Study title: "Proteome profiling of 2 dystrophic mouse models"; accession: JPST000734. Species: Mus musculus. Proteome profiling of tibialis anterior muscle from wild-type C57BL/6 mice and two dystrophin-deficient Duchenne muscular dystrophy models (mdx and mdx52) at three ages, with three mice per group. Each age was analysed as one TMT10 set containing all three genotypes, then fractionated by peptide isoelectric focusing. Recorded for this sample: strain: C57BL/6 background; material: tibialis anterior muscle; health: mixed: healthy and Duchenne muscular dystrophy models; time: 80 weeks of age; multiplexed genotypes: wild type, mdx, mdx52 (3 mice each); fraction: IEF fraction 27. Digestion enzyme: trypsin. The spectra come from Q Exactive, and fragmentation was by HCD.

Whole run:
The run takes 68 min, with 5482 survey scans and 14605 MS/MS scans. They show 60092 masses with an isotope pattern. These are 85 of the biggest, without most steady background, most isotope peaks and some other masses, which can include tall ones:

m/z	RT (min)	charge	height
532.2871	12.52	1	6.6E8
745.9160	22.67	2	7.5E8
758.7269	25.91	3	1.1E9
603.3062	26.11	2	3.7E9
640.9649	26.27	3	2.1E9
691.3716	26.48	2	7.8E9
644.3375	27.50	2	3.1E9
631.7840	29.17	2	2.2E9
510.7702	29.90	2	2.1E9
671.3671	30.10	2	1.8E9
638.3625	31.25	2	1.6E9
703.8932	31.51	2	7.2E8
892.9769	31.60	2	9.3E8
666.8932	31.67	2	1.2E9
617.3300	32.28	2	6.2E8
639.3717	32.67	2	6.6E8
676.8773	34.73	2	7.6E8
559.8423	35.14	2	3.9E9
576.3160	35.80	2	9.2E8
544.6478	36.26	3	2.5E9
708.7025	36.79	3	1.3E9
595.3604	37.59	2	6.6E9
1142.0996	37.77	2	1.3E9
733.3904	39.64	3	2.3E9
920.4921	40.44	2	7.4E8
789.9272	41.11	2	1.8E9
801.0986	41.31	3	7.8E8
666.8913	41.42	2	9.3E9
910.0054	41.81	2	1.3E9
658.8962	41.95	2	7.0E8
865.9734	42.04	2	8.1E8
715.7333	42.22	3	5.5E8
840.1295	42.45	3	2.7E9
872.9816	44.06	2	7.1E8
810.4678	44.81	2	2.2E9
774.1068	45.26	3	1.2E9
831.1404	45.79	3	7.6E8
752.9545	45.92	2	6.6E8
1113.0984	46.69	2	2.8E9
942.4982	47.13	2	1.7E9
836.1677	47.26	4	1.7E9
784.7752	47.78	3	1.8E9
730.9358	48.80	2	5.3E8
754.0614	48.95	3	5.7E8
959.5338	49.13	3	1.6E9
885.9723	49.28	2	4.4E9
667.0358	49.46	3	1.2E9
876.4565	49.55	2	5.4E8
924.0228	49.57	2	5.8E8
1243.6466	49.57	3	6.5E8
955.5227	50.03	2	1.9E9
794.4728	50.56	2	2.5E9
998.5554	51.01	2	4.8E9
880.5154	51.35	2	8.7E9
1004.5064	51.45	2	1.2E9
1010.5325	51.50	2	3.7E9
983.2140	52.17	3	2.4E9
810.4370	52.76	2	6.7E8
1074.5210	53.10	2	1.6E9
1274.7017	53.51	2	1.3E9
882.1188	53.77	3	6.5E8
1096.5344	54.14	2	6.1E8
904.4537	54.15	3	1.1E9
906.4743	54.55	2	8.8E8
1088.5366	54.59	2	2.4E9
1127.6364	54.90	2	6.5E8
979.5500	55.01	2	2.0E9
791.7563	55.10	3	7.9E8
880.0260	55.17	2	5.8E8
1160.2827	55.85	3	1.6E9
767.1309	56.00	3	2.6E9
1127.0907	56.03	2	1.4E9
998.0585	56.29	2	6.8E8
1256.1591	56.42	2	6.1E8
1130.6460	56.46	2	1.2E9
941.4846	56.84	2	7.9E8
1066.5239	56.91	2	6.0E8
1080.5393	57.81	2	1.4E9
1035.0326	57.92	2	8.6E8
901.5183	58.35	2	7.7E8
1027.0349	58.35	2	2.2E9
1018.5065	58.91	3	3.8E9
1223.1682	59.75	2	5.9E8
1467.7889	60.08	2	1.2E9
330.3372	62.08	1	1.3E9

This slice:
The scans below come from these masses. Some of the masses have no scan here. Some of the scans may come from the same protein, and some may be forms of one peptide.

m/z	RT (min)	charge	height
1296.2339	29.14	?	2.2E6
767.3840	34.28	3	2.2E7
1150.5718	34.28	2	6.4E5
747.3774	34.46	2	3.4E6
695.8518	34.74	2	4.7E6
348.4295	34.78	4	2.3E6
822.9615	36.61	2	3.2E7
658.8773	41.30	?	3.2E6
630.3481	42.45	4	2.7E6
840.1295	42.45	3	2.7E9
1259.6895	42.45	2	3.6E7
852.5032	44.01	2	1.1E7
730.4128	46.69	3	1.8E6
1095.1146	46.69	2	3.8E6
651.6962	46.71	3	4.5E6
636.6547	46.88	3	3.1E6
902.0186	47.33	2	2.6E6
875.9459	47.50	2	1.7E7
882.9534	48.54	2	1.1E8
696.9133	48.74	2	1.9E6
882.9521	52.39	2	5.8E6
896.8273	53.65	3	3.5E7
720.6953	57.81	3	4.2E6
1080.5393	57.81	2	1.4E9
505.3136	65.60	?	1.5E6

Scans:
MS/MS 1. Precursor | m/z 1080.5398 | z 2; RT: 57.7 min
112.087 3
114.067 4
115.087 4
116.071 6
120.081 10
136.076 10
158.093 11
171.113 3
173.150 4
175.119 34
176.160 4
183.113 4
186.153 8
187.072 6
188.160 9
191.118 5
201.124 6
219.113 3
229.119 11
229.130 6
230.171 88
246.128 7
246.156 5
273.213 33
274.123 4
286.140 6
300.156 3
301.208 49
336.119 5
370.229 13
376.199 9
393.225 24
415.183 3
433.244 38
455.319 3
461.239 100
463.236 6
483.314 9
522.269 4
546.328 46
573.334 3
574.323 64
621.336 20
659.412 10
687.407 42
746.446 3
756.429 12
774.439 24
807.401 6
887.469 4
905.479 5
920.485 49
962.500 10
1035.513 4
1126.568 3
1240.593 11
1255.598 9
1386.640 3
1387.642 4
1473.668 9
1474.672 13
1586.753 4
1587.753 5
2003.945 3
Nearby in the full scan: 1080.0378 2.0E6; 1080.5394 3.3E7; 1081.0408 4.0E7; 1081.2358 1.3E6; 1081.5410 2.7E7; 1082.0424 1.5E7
Assignments:
175.119: y1 +R
246.156: y2 +A
393.225: y3 +F
522.269: y4 +E
621.336: y5 +V
807.401: y7 +GE
920.485: y8 +L
1035.513: y9 +D
1255.598: y11 +GY
1386.640: y12 +M
1473.668: y13 +S
1586.753: y14 +I
301.208: b1 +(tmt)-A
461.239: b2 +C(cam)
574.323: b3 +L
687.407: b4 +I
774.439: b5 +S
905.479: b6 +M
962.500: b7 +G
1240.593: b9 +YD
158.093: y1-17
229.130: y2-17
376.199: y3-17
756.429: b5-18
887.469: b6-18
273.213: a1
433.244: a2
546.328: a3
659.412: a4
746.446: a5
171.113: int(LG)
183.113: int(IS-18)
187.072: int(GE)
191.118: int(FA-28)
201.124: int(IS)
219.113: int(FA)
229.119: int(DL)
246.128: int(C(cam)L-28)
274.123: int(C(cam)L)
286.140: int(DLG)
300.156: int(LGE)
336.119: int(GYD)
415.183: int(DLGE)
112.087: imm(R-17)
120.081: imm(F)
136.076: imm(Y)
230.171: intact tag
1387.642: y12 13C
1474.672: y13 13C
1587.753: y14 13C
Match: (tmt)-AC(cam)LISMGYDLGEVEFAR (0.99)
From: Alpha-actinin-3 (Actn3, O88990)

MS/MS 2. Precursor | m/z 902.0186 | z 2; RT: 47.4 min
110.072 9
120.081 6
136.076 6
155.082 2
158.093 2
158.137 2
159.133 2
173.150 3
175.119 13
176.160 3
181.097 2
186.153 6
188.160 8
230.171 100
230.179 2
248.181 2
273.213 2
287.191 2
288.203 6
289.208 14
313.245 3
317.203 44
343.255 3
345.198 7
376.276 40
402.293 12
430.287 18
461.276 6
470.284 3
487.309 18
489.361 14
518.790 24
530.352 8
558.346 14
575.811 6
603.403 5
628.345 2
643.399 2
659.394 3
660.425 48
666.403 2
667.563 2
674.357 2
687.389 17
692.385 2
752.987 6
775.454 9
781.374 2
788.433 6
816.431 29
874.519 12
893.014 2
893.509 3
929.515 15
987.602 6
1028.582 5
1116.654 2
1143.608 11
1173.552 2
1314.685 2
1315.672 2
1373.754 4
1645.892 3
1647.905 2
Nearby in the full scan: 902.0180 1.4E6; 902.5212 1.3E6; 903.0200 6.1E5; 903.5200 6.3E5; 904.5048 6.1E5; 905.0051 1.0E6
Assignments:
376.276: y1 +K(tmt)
489.361: y2 +L
603.403: y3 +N
660.425: y4 +G
775.454: y5 +D
874.519: y6 +V
987.602: y7 +I
1116.654: y8 +E
1373.754: y11 +GAE
317.203: b1 +(tmt)-S
430.287: b2 +I
487.309: b3 +G
558.346: b4 +A
687.389: b5 +E
816.431: b6 +E
929.515: b7 +I
1028.582: b8 +V
1143.608: b9 +D
1314.685: b11 +GN
643.399: y4-17
289.208: a1
402.293: a2
530.352: a4
659.394: a5
788.433: a6
893.014: p-18^2
893.509: p-17^2
230.171: intact tag
Match: (tmt)-SIGAEEIVDGNLK(tmt) (0.99)
From: Alpha-actinin-3 (Actn3, O88990)

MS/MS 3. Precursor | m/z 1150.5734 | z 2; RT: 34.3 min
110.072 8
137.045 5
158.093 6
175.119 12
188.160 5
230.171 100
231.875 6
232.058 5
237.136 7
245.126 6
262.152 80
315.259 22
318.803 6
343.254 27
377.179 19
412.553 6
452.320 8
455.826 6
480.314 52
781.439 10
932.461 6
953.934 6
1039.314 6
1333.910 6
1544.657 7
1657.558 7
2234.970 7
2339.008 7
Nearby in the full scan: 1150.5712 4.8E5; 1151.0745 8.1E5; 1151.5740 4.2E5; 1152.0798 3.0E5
Assignments:
175.119: y1 +R
262.152: y2 +S
377.179: y3 +D
343.254: b1 +(tmt)-I
480.314: b2 +H
781.439: b5 +VSD
158.093: y1-17
245.126: y2-17
315.259: a1
452.320: a2
237.136: int(HV)
110.072: imm(H)
230.171: intact tag
Match: (tmt)-IHVSDQELQSANASVDDSR (0.90)
From: Ubiquitin-like modifier-activating enzyme 1 (Uba1, Q02053)

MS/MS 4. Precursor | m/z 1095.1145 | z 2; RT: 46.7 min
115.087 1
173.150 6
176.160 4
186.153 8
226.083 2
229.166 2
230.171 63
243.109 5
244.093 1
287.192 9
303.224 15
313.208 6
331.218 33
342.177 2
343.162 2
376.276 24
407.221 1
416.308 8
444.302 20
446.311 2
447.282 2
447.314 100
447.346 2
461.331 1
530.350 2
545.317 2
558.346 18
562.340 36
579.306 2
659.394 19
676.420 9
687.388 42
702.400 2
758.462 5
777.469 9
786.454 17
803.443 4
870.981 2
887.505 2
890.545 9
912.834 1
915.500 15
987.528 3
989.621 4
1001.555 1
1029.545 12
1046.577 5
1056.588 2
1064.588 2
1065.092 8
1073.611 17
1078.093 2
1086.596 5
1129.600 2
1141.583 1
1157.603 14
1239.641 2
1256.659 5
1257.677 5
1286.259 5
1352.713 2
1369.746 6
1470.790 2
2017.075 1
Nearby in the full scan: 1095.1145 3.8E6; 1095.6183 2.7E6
Assignments:
376.276: y1 +K(tmt)
447.314: y2 +A
562.340: y3 +D
331.218: b1 +(tmt)-T
444.302: b2 +I
558.346: b3 +N
687.388: b4 +E
786.454: b5 +V
915.500: b6 +E
1029.545: b7 +N
1157.603: b8 +Q
1256.659: b9 +V
1369.746: b10 +L
1470.790: b11 +T
545.317: y3-17
1239.641: b9-17
303.224: a1
416.308: a2
530.350: a3
659.394: a4
758.462: a5
887.505: a6
1129.600: a8
226.083: int(NE-18)
243.109: int(NQ)
244.093: int(NE)
342.177: int(NQV)
343.162: int(NEV)
230.171: intact tag
Match: (tmt)-TINEVENQVLTRDAK(tmt) picked at isotope +1 (0.90)
From: Alpha-actinin-3 (Actn3, O88990)

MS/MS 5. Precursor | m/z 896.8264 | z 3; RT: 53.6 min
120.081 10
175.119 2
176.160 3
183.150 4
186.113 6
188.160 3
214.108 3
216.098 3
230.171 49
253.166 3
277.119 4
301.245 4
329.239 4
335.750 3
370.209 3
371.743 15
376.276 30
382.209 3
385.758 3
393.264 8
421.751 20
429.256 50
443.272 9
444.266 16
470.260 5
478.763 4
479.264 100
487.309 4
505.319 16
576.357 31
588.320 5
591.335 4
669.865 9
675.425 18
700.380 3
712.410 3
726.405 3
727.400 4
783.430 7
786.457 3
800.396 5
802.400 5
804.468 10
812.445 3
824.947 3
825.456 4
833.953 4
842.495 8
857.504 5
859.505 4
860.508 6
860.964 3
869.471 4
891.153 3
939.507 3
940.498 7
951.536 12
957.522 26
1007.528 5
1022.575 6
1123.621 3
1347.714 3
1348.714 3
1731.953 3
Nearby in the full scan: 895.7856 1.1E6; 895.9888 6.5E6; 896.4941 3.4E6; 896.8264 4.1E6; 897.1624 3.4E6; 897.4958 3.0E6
Assignments:
376.276: y1 +K(tmt)
505.319: y2 +E
253.166: y2^2
576.357: y3 +A
675.425: y4 +V
804.468: y5 +E
951.536: y6 +F
1022.575: y7 +A
1123.621: y8 +T
1731.953: y14
842.495: b4
421.751: b4^2
957.522: b5 +D
479.264: b5^2
669.865: b9^2
726.405: b10^2 +L
783.430: b11^2 +N
833.953: b12^2 +T
869.471: b13^2 +A
1007.528: b15^2 +FE
487.309: y2-18
786.457: y5-18
939.507: b5-18
940.498: b5-17
470.260: b5-18^2
824.947: b12-18^2
860.964: b13-17^2
891.153: p-17^3
216.098: int(NT)
277.119: int(FE)
382.209: int(PIGN)
120.081: imm(F)
230.171: intact tag
825.456: b12-18^2 13C
Match: (tmt)-LRK(succ)DDPIGNLNTAFEVAEK(tmt) (0.85)
From: Alpha-actinin-3 (Actn3, O88990)

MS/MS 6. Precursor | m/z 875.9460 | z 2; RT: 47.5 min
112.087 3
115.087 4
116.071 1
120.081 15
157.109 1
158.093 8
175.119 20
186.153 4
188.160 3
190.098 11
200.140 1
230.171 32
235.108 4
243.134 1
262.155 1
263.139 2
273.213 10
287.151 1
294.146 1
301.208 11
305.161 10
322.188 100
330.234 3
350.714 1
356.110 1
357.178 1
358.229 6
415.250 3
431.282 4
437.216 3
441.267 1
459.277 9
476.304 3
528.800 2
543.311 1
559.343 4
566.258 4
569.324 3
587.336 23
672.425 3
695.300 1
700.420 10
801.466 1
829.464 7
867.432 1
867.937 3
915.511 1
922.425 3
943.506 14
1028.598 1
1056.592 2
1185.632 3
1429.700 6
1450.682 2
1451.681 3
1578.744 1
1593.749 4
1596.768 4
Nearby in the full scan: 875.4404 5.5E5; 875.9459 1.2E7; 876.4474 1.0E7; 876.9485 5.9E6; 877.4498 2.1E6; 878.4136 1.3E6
Assignments:
175.119: y1 +R
322.188: y2 +F
437.216: y3 +D
566.258: y4 +E
695.300: y5 +E
922.425: y7 +NI
1450.682: y12
301.208: b1 +(tmt)-A
358.229: b2 +G
459.277: b3 +T
587.336: b4 +Q
700.420: b5 +I
829.464: b6 +E
943.506: b7 +N
1056.592: b8 +I
1185.632: b9 +E
1429.700: b11 +ED
157.109: y1-18
158.093: y1-17
305.161: y2-17
441.267: b3-18
569.324: b4-18
273.213: a1
330.234: a2
431.282: a3
559.343: a4
672.425: a5
801.466: a6
915.511: a7
1028.598: a8
867.432: p-17^2
243.134: int(IE)
357.178: int(IEN)
112.087: imm(R-17)
120.081: imm(F)
230.171: intact tag
1451.681: y12 13C
Match: (tmt)-AGTQIENIEEDFR (0.99)
From: Alpha-actinin-3 (Actn3, O88990) (or a close relative)

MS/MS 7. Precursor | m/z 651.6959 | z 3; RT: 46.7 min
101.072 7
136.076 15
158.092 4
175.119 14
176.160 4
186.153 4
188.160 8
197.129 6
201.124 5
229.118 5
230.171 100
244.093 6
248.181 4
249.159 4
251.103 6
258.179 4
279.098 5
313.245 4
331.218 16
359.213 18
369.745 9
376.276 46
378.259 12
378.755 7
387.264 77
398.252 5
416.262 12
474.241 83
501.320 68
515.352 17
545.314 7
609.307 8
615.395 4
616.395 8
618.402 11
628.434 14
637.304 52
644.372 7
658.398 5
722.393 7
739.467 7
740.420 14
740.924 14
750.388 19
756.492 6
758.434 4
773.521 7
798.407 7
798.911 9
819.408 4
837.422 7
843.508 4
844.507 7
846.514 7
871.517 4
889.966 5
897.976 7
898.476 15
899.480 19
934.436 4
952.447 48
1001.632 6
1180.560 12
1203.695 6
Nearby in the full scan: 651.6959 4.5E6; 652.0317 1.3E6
Assignments:
376.276: y1 +K(tmt)
773.521: y4 +QLR
387.264: y4^2
1001.632: y6 +LD
501.320: y6^2
1203.695: y8 +SD
740.420: y10^2 +YI
359.213: b1 +(tmt)-E
474.241: b2 +D
637.304: b3 +Y
750.388: b4 +I
837.422: b5 +S
952.447: b6 +D
1180.560: b8 +LD
515.352: y2-17
258.179: y2-17^2
628.434: y3-17
756.492: y4-17
378.755: y4-17^2
871.517: y5-17
819.408: b5-18
934.436: b6-18
331.218: a1
609.307: a3
722.393: a4
201.124: int(IS)
229.118: int(DL)
244.093: int(DQ)
251.103: int(DY-28)
279.098: int(DY)
398.252: int(QLR)
101.072: imm(Q)
136.076: imm(Y)
230.171: intact tag
740.924: y10^2 13C
Match: (tmt)-EDYISDLDQLRK(tmt) (0.99)
From: Glycogen phosphorylase, muscle form (Pygm, Q9WUB3)

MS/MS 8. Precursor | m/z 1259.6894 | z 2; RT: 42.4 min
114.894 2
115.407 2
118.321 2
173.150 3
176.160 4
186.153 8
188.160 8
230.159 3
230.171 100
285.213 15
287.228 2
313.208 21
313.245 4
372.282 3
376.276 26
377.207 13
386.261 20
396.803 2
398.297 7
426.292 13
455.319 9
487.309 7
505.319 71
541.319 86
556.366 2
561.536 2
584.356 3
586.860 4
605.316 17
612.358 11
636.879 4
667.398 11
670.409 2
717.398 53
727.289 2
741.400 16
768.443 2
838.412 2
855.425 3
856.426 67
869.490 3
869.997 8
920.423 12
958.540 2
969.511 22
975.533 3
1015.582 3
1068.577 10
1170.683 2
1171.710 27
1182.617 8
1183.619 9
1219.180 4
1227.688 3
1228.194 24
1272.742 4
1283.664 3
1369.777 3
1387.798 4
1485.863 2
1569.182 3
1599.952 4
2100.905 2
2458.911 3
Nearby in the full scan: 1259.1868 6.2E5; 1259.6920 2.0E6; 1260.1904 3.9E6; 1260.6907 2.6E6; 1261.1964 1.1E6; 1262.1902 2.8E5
Assignments:
376.276: y1 +K(tmt)
505.319: y2 +E
717.398: y4 +PD
1171.710: y6 +PK(tmt)
1485.863: y9 +VNT
377.207: b1 +(tmt)-M(ox)
605.316: b3 +LD
920.423: b6 +AED
487.309: y2-18
1369.777: y8-17
426.292: b2-64
541.319: b3-64
612.358: b4-64
741.400: b5-64
856.426: b6-64
969.511: b7-64
1068.577: b8-64
1182.617: b9-64
1283.664: b10-64
1227.688: p-64^2
556.366: int(TPK(tmt))
667.398: int(PK(tmt)PD)
670.409: int(NTPK(tmt))
230.171: intact tag
1183.619: b9-64 13C
Match: (tmt)-M(ox)LDAEDIVNTPK(tmt)PDEK(tmt) (0.99)
From: Alpha-actinin-3 (Actn3, O88990)

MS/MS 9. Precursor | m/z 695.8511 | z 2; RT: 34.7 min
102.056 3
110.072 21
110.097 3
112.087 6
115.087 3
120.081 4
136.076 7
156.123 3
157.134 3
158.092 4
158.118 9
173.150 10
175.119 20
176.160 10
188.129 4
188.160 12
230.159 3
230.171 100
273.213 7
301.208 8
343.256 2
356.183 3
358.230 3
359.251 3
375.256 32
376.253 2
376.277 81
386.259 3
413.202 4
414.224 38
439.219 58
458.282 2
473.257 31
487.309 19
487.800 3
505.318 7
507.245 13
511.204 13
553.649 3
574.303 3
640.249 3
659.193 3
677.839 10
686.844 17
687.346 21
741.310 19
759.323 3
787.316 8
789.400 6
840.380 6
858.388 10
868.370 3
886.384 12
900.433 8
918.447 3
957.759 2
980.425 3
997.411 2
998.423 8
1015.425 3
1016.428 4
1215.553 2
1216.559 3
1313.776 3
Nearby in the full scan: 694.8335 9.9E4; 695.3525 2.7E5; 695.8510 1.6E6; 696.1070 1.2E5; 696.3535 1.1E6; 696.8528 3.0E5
Assignments:
376.277: y1 +K(tmt)
505.318: y2 +E
918.447: y5 +E(ca)FV
301.208: b1 +(tmt)-A
358.230: b2 +G
473.257: b3 +D
640.249: b4 +E(ca)
787.316: b5 +F
886.384: b6 +V
1015.425: b7 +E
359.251: y1-17
487.309: y2-18
900.433: y5-18
868.370: b6-18
997.411: b7-18
273.213: a1
759.323: a5
858.388: a6
686.844: p-18^2
102.056: imm(E)
120.081: imm(F)
230.171: intact tag
687.346: p-18^2 13C
Match: (tmt)-AGDEFVEK(tmt) with a calcium ion in place of two protons (+37.947 Da); the site is not settled (0.90)
From: Hydroxyacyl-coenzyme A dehydrogenase, mitochondrial (Hadh, Q61425)

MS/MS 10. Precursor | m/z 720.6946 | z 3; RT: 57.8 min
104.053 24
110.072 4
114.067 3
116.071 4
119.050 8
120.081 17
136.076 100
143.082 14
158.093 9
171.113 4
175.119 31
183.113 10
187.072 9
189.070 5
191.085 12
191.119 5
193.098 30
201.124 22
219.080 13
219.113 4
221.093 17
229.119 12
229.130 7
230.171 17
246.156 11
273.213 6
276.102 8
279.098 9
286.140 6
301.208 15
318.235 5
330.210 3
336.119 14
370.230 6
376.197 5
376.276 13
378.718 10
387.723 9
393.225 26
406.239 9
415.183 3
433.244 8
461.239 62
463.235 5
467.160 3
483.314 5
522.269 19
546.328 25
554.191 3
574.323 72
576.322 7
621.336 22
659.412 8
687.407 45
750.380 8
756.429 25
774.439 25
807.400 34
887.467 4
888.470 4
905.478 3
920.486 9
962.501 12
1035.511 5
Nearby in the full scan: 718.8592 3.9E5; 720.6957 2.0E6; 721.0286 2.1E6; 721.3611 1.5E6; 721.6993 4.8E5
The same neutral mass as scan 1, at another charge and at about the same time. The peaks in common include that scan's y1, y2, y3, y4, y5, y7, y8 and y9.
Assignments:
175.119: y1 +R
246.156: y2 +A
393.225: y3 +F
522.269: y4 +E
621.336: y5 +V
750.380: y6 +E
807.400: y7 +G
920.486: y8 +L
1035.511: y9 +D
301.208: b1 +(tmt)-A
461.239: b2 +C(cam)
574.323: b3 +L
687.407: b4 +I
774.439: b5 +S
905.478: b6 +M
962.501: b7 +G
158.093: y1-17
229.130: y2-17
376.197: y3-17
756.429: b5-18
887.467: b6-18
273.213: a1
433.244: a2
546.328: a3
659.412: a4
171.113: int(LG)
183.113: int(IS-18)
187.072: int(GE)
189.070: int(MG)
191.085: int(SM-28)
191.119: int(FA-28)
193.098: int(GY-28)
201.124: int(IS)
219.080: int(SM)
219.113: int(FA)
221.093: int(GY)
229.119: int(DL)
276.102: int(SMG)
279.098: int(YD)
286.140: int(DLG)
336.119: int(GYD)
415.183: int(DLGE)
467.160: int(MGYD)
104.053: imm(M)
120.081: imm(F)
136.076: imm(Y)
230.171: intact tag
888.470: b6-18 13C
Match: (tmt)-AC(cam)LISMGYDLGEVEFAR (0.99)
From: Alpha-actinin-3 (Actn3, O88990)

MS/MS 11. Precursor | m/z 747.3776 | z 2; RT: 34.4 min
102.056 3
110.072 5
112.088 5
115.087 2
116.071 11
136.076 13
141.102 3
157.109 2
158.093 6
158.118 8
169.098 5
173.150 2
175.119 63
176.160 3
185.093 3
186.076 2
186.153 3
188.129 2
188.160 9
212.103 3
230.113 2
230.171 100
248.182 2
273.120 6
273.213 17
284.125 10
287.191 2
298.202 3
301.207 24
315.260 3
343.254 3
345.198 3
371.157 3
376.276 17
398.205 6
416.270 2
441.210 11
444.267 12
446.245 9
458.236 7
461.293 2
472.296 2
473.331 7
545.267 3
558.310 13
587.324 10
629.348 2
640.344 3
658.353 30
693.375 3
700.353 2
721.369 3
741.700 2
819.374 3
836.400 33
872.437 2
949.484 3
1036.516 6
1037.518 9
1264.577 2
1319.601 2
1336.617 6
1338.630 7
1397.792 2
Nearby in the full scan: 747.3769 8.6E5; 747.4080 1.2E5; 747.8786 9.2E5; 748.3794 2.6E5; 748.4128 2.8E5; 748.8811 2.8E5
Assignments:
175.119: y1 +R
458.236: y4 +PAD
545.267: y5 +S
658.353: y6 +I
301.207: b1 +(tmt)-A
444.267: b2 +E(me)
558.310: b3 +N
721.369: b4 +Y
836.400: b5 +D
949.484: b6 +I
1036.516: b7 +S
157.109: y1-18
158.093: y1-17
273.120: y2-17
441.210: y4-17
640.344: y6-18
819.374: b5-17
273.213: a1
416.270: a2
693.375: a4
141.102: int(PA-28)
169.098: int(PA)
185.093: int(SP)
284.125: int(PAD)
371.157: int(SPAD)
112.088: imm(R-17)
136.076: imm(Y)
230.171: intact tag
Match: (tmt)-AE(me)NYDISPADR (0.90)
From: Ubiquitin-like modifier-activating enzyme 1 (Uba1, Q02053)

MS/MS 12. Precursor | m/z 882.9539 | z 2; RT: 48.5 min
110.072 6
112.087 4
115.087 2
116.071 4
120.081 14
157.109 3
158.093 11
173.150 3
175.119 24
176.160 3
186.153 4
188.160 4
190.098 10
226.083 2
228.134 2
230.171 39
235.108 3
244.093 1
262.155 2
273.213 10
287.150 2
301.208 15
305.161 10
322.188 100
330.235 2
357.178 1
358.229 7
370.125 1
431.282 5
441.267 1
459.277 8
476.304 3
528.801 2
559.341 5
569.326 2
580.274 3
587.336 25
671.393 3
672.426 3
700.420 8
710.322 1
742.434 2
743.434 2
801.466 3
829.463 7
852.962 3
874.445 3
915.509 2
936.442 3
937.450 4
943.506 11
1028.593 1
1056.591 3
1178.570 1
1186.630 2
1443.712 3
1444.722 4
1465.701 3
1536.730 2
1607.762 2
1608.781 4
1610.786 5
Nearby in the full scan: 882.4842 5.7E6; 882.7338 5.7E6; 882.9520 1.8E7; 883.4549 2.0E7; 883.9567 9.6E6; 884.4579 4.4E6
Against scan 6, the neutral mass is about 14.02 Da heavier. Recurring here: that scan's b3, b4, b5, b6, b7, b8, y1 and y2. Shifted by that mass: that scan's b11 to 1443.712, y4 to 580.274, y7 to 936.442.
Assignments:
175.119: y1 +R
322.188: y2 +F
580.274: y4 +E(me)D
936.442: y7 +NIE
1178.570: y9 +IE
301.208: b1 +(tmt)-A
358.229: b2 +G
459.277: b3 +T
587.336: b4 +Q
700.420: b5 +I
829.463: b6 +E
943.506: b7 +N
1056.591: b8 +I
1443.712: b11 +EE(me)D
157.109: y1-18
158.093: y1-17
305.161: y2-17
441.267: b3-18
569.326: b4-18
273.213: a1
330.235: a2
431.282: a3
559.341: a4
672.426: a5
801.466: a6
915.509: a7
1028.593: a8
874.445: p-17^2
226.083: int(EN-18)
228.134: int(NI)
244.093: int(EN)
357.178: int(IEN)
112.087: imm(R-17)
120.081: imm(F)
230.171: intact tag
937.450: y7 13C
1444.722: b11 13C
Match: (tmt)-AGTQIENIEE(me)DFR (0.70); or (tmt)-AGTQIENIEED(me)FR (0.15)
From: Alpha-actinin-3 (Actn3, O88990) (or a close relative)

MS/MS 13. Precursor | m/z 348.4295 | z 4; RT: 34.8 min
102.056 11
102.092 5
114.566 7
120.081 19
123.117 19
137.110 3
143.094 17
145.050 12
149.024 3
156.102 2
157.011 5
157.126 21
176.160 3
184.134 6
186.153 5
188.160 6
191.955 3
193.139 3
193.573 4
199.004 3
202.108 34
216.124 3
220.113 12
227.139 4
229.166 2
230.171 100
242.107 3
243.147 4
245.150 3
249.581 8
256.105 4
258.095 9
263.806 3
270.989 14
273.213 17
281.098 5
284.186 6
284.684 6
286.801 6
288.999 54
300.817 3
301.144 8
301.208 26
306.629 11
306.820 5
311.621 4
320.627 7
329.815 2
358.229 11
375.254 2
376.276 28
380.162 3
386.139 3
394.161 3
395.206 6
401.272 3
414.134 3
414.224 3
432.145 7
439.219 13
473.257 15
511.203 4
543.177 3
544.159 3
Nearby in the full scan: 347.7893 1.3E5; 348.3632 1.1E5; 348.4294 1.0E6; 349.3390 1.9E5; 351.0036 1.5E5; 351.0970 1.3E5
Assignments:
376.276: y1 +K(tmt)
301.208: b1 +(tmt)-A
358.229: b2 +G
511.203: b3 +D(ca)
273.213: a1
102.056: imm(E)
120.081: imm(F)
230.171: intact tag
Match: (tmt)-AGDEFVEK(tmt) + a calcium ion in place of two protons (+37.947 Da) (site open) (0.35)
From: Hydroxyacyl-coenzyme A dehydrogenase, mitochondrial (Hadh, Q61425), if the peptide is right

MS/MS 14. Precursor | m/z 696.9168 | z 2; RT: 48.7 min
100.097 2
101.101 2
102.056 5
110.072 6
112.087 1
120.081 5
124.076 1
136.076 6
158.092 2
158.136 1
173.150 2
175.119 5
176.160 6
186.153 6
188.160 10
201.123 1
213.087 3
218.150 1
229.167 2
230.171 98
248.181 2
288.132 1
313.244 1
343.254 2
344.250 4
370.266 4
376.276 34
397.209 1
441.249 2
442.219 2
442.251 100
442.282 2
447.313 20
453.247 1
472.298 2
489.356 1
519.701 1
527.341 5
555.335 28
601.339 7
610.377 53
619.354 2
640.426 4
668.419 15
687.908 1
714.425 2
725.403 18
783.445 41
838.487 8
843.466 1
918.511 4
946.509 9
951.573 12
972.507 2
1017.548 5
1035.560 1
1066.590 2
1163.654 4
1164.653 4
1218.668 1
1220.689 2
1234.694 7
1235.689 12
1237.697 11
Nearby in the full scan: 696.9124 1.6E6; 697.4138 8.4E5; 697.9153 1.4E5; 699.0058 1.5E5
Assignments:
376.276: y1 +K(tmt)
447.313: y2 +A
610.377: y3 +Y
725.403: y4 +D
838.487: y5 +I
951.573: y6 +L
1066.590: y7 +D
442.251: b2 +(tmt)-PD
555.335: b3 +L
668.419: b4 +I
783.445: b5 +D
946.509: b6 +Y
1017.548: b7 +A
527.341: a3
640.426: a4
918.511: a6
687.908: p-18^2
136.076: imm(Y)
230.171: intact tag
Match: (tmt)-PDLIDYAK(tmt) (0.90)
From: Alpha-actinin-3 (Actn3, O88990)

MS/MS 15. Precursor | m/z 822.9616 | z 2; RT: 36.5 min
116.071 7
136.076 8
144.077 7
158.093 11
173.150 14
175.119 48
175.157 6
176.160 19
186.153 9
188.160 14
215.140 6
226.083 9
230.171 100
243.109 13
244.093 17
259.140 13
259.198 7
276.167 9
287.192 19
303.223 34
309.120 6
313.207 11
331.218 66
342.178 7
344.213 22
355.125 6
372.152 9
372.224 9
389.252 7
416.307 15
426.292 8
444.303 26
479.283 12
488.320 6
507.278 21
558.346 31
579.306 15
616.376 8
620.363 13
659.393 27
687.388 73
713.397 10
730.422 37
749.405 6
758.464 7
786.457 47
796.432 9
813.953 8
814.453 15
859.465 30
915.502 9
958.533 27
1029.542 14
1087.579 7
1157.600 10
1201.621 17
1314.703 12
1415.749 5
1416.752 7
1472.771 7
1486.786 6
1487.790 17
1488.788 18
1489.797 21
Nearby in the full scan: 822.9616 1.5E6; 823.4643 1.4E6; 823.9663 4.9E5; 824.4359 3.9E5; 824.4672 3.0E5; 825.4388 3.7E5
Assignments:
175.119: y1 +R
276.167: y2 +T
389.252: y3 +L
488.320: y4 +V
616.376: y5 +Q
730.422: y6 +N
859.465: y7 +E
958.533: y8 +V
1087.579: y9 +E
1201.621: y10 +N
1314.703: y11 +I
331.218: b1 +(tmt)-T
444.303: b2 +I
558.346: b3 +N
687.388: b4 +E
786.457: b5 +V
915.502: b6 +E
1029.542: b7 +N
1157.600: b8 +Q
158.093: y1-17
259.140: y2-17
372.224: y3-17
713.397: y6-17
426.292: b2-18
303.223: a1
416.307: a2
659.393: a4
758.464: a5
813.953: p-18^2
814.453: p-17^2
215.140: int(LT)
226.083: int(NE-18)
243.109: int(NQ)
244.093: int(NE)
342.178: int(NQV)
372.152: int(ENQ)
230.171: intact tag
Match: (tmt)-TINEVENQVLTR (0.99)
From: Alpha-actinin-3 (Actn3, O88990)

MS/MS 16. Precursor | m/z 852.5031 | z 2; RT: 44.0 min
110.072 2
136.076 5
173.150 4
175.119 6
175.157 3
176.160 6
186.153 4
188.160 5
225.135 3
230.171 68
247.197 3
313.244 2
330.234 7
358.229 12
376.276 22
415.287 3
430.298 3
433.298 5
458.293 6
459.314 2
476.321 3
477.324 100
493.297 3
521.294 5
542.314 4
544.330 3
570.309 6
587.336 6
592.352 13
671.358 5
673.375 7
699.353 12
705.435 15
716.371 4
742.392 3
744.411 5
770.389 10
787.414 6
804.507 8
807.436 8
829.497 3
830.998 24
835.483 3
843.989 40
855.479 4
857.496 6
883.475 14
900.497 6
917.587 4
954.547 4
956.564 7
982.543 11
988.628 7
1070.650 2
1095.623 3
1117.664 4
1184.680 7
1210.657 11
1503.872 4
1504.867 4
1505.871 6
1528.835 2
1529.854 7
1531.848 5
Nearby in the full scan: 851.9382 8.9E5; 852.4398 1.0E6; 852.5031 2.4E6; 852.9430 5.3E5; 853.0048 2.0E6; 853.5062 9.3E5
Assignments:
376.276: y1 +K(tmt)
477.324: y2 +T
592.352: y3 +D
705.435: y4 +L
804.507: y5 +V
917.587: y6 +L
988.628: y7 +A
1117.664: y8 +E
716.371: b3 +(tmt)-K(succ)EE
787.414: b4 +A
900.497: b5 +L
459.314: y2-18
699.353: b3-17
770.389: b4-17
883.475: b5-17
982.543: b6-17
1095.623: b7-17
1210.657: b8-17
843.989: p-17^2
230.171: intact tag
Match: (tmt)-K(succ)EEALVLDTK(tmt) (0.90)
From: Protein unc-45 homolog B (Unc45b, Q8CGY6)

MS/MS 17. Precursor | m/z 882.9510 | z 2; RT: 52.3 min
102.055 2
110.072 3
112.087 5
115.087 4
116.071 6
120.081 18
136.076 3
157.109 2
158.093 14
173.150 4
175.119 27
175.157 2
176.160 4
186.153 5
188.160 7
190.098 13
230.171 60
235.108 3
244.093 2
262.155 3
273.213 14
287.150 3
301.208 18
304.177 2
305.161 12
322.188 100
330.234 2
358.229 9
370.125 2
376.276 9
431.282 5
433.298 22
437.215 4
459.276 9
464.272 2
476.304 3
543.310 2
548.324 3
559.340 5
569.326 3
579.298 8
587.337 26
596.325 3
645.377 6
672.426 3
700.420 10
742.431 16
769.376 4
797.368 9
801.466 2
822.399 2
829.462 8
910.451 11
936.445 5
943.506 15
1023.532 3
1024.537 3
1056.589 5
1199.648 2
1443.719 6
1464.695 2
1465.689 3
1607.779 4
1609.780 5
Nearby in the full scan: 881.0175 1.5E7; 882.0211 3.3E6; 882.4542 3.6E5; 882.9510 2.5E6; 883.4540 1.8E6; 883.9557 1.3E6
Compared with scan 6, this peptide measures about 14.01 Da heavier. The peaks in common include scan 6's b4, b5, b6, b7, b8, y1, y2 and y3. Shifted by that mass: scan 6's b9 to 1199.648, b11 to 1443.719, y7 to 936.445, y12 to 1464.695.
Assignments:
175.119: y1 +R
322.188: y2 +F
437.215: y3 +D
822.399: y6 +IE(me)E
936.445: y7 +N
1464.695: y12
301.208: b1 +(tmt)-A
358.229: b2 +G
459.276: b3 +T
587.337: b4 +Q
700.420: b5 +I
829.462: b6 +E
943.506: b7 +N
1056.589: b8 +I
1199.648: b9 +E(me)
1443.719: b11 +ED
157.109: y1-18
158.093: y1-17
304.177: y2-18
305.161: y2-17
569.326: b4-18
273.213: a1
330.234: a2
431.282: a3
559.340: a4
672.426: a5
801.466: a6
244.093: int(EN)
102.055: imm(E)
112.087: imm(R-17)
120.081: imm(F)
230.171: intact tag
1465.689: y12 13C
Match: (tmt)-AGTQIENIE(me)EDFR (0.85); or (tmt)-AGTQIENIEE(me)DFR (0.05)
From: Alpha-actinin-3 (Actn3, O88990) (or a close relative)

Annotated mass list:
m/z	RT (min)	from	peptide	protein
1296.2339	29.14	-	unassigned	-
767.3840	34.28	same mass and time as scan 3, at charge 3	(tmt)-IHVSDQELQSANASVDDSR	Uba1
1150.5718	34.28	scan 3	(tmt)-IHVSDQELQSANASVDDSR	Uba1
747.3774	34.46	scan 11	(tmt)-AE(me)NYDISPADR	Uba1
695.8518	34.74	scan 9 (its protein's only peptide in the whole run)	(tmt)-AGDEFVEK(tmt) and a calcium ion in place of two protons (+37.947 Da), position not fixed by the fragments	Hadh (rests on one peptide)
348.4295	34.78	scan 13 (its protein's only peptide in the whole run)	(tmt)-AGDEFVEK(tmt) plus a calcium ion in place of two protons (+37.947 Da), site not determined (only a guess)	Hadh, if the peptide is right (rests on one peptide)
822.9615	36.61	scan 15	(tmt)-TINEVENQVLTR	Actn3
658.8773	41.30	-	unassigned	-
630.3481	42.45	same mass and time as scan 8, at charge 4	(tmt)-M(ox)LDAEDIVNTPK(tmt)PDEK(tmt)	Actn3
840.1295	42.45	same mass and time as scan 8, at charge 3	(tmt)-M(ox)LDAEDIVNTPK(tmt)PDEK(tmt)	Actn3
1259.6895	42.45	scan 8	(tmt)-M(ox)LDAEDIVNTPK(tmt)PDEK(tmt)	Actn3
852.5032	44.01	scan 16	(tmt)-K(succ)EEALVLDTK(tmt)	Unc45b
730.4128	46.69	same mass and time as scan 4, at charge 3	(tmt)-TINEVENQVLTRDAK(tmt) picked at isotope +1	Actn3
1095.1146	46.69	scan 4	(tmt)-TINEVENQVLTRDAK(tmt) picked at isotope +1	Actn3
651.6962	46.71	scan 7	(tmt)-EDYISDLDQLRK(tmt)	Pygm
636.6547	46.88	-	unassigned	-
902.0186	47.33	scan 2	(tmt)-SIGAEEIVDGNLK(tmt)	Actn3
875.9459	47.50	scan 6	(tmt)-AGTQIENIEEDFR	Actn3 (or a close relative)
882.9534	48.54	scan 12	(tmt)-AGTQIENIEE(me)DFR (site uncertain)	Actn3 (or a close relative)
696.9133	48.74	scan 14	(tmt)-PDLIDYAK(tmt)	Actn3
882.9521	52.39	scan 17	(tmt)-AGTQIENIE(me)EDFR (site uncertain)	Actn3 (or a close relative)
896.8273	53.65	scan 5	(tmt)-LRK(succ)DDPIGNLNTAFEVAEK(tmt)	Actn3
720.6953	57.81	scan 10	(tmt)-AC(cam)LISMGYDLGEVEFAR	Actn3
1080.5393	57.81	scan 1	(tmt)-AC(cam)LISMGYDLGEVEFAR	Actn3
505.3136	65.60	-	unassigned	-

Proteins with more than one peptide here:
- Scans 1, 2, 4, 5, 6, 8, 10, 12, 14, 15 and 17: 8 peptides of Alpha-actinin-3 (Actn3, O88990). These scans cover residues 61-73, 122-134, 201-227, 234-249, 740-754 and 786-802 of its 900 residues. 1 of the peptides could also come from a close relative.
- Scans 3 and 11: 2 peptides of Ubiquitin-like modifier-activating enzyme 1 (Uba1, Q02053). These scans cover residues 807-825 and 870-880 of its 1058 residues.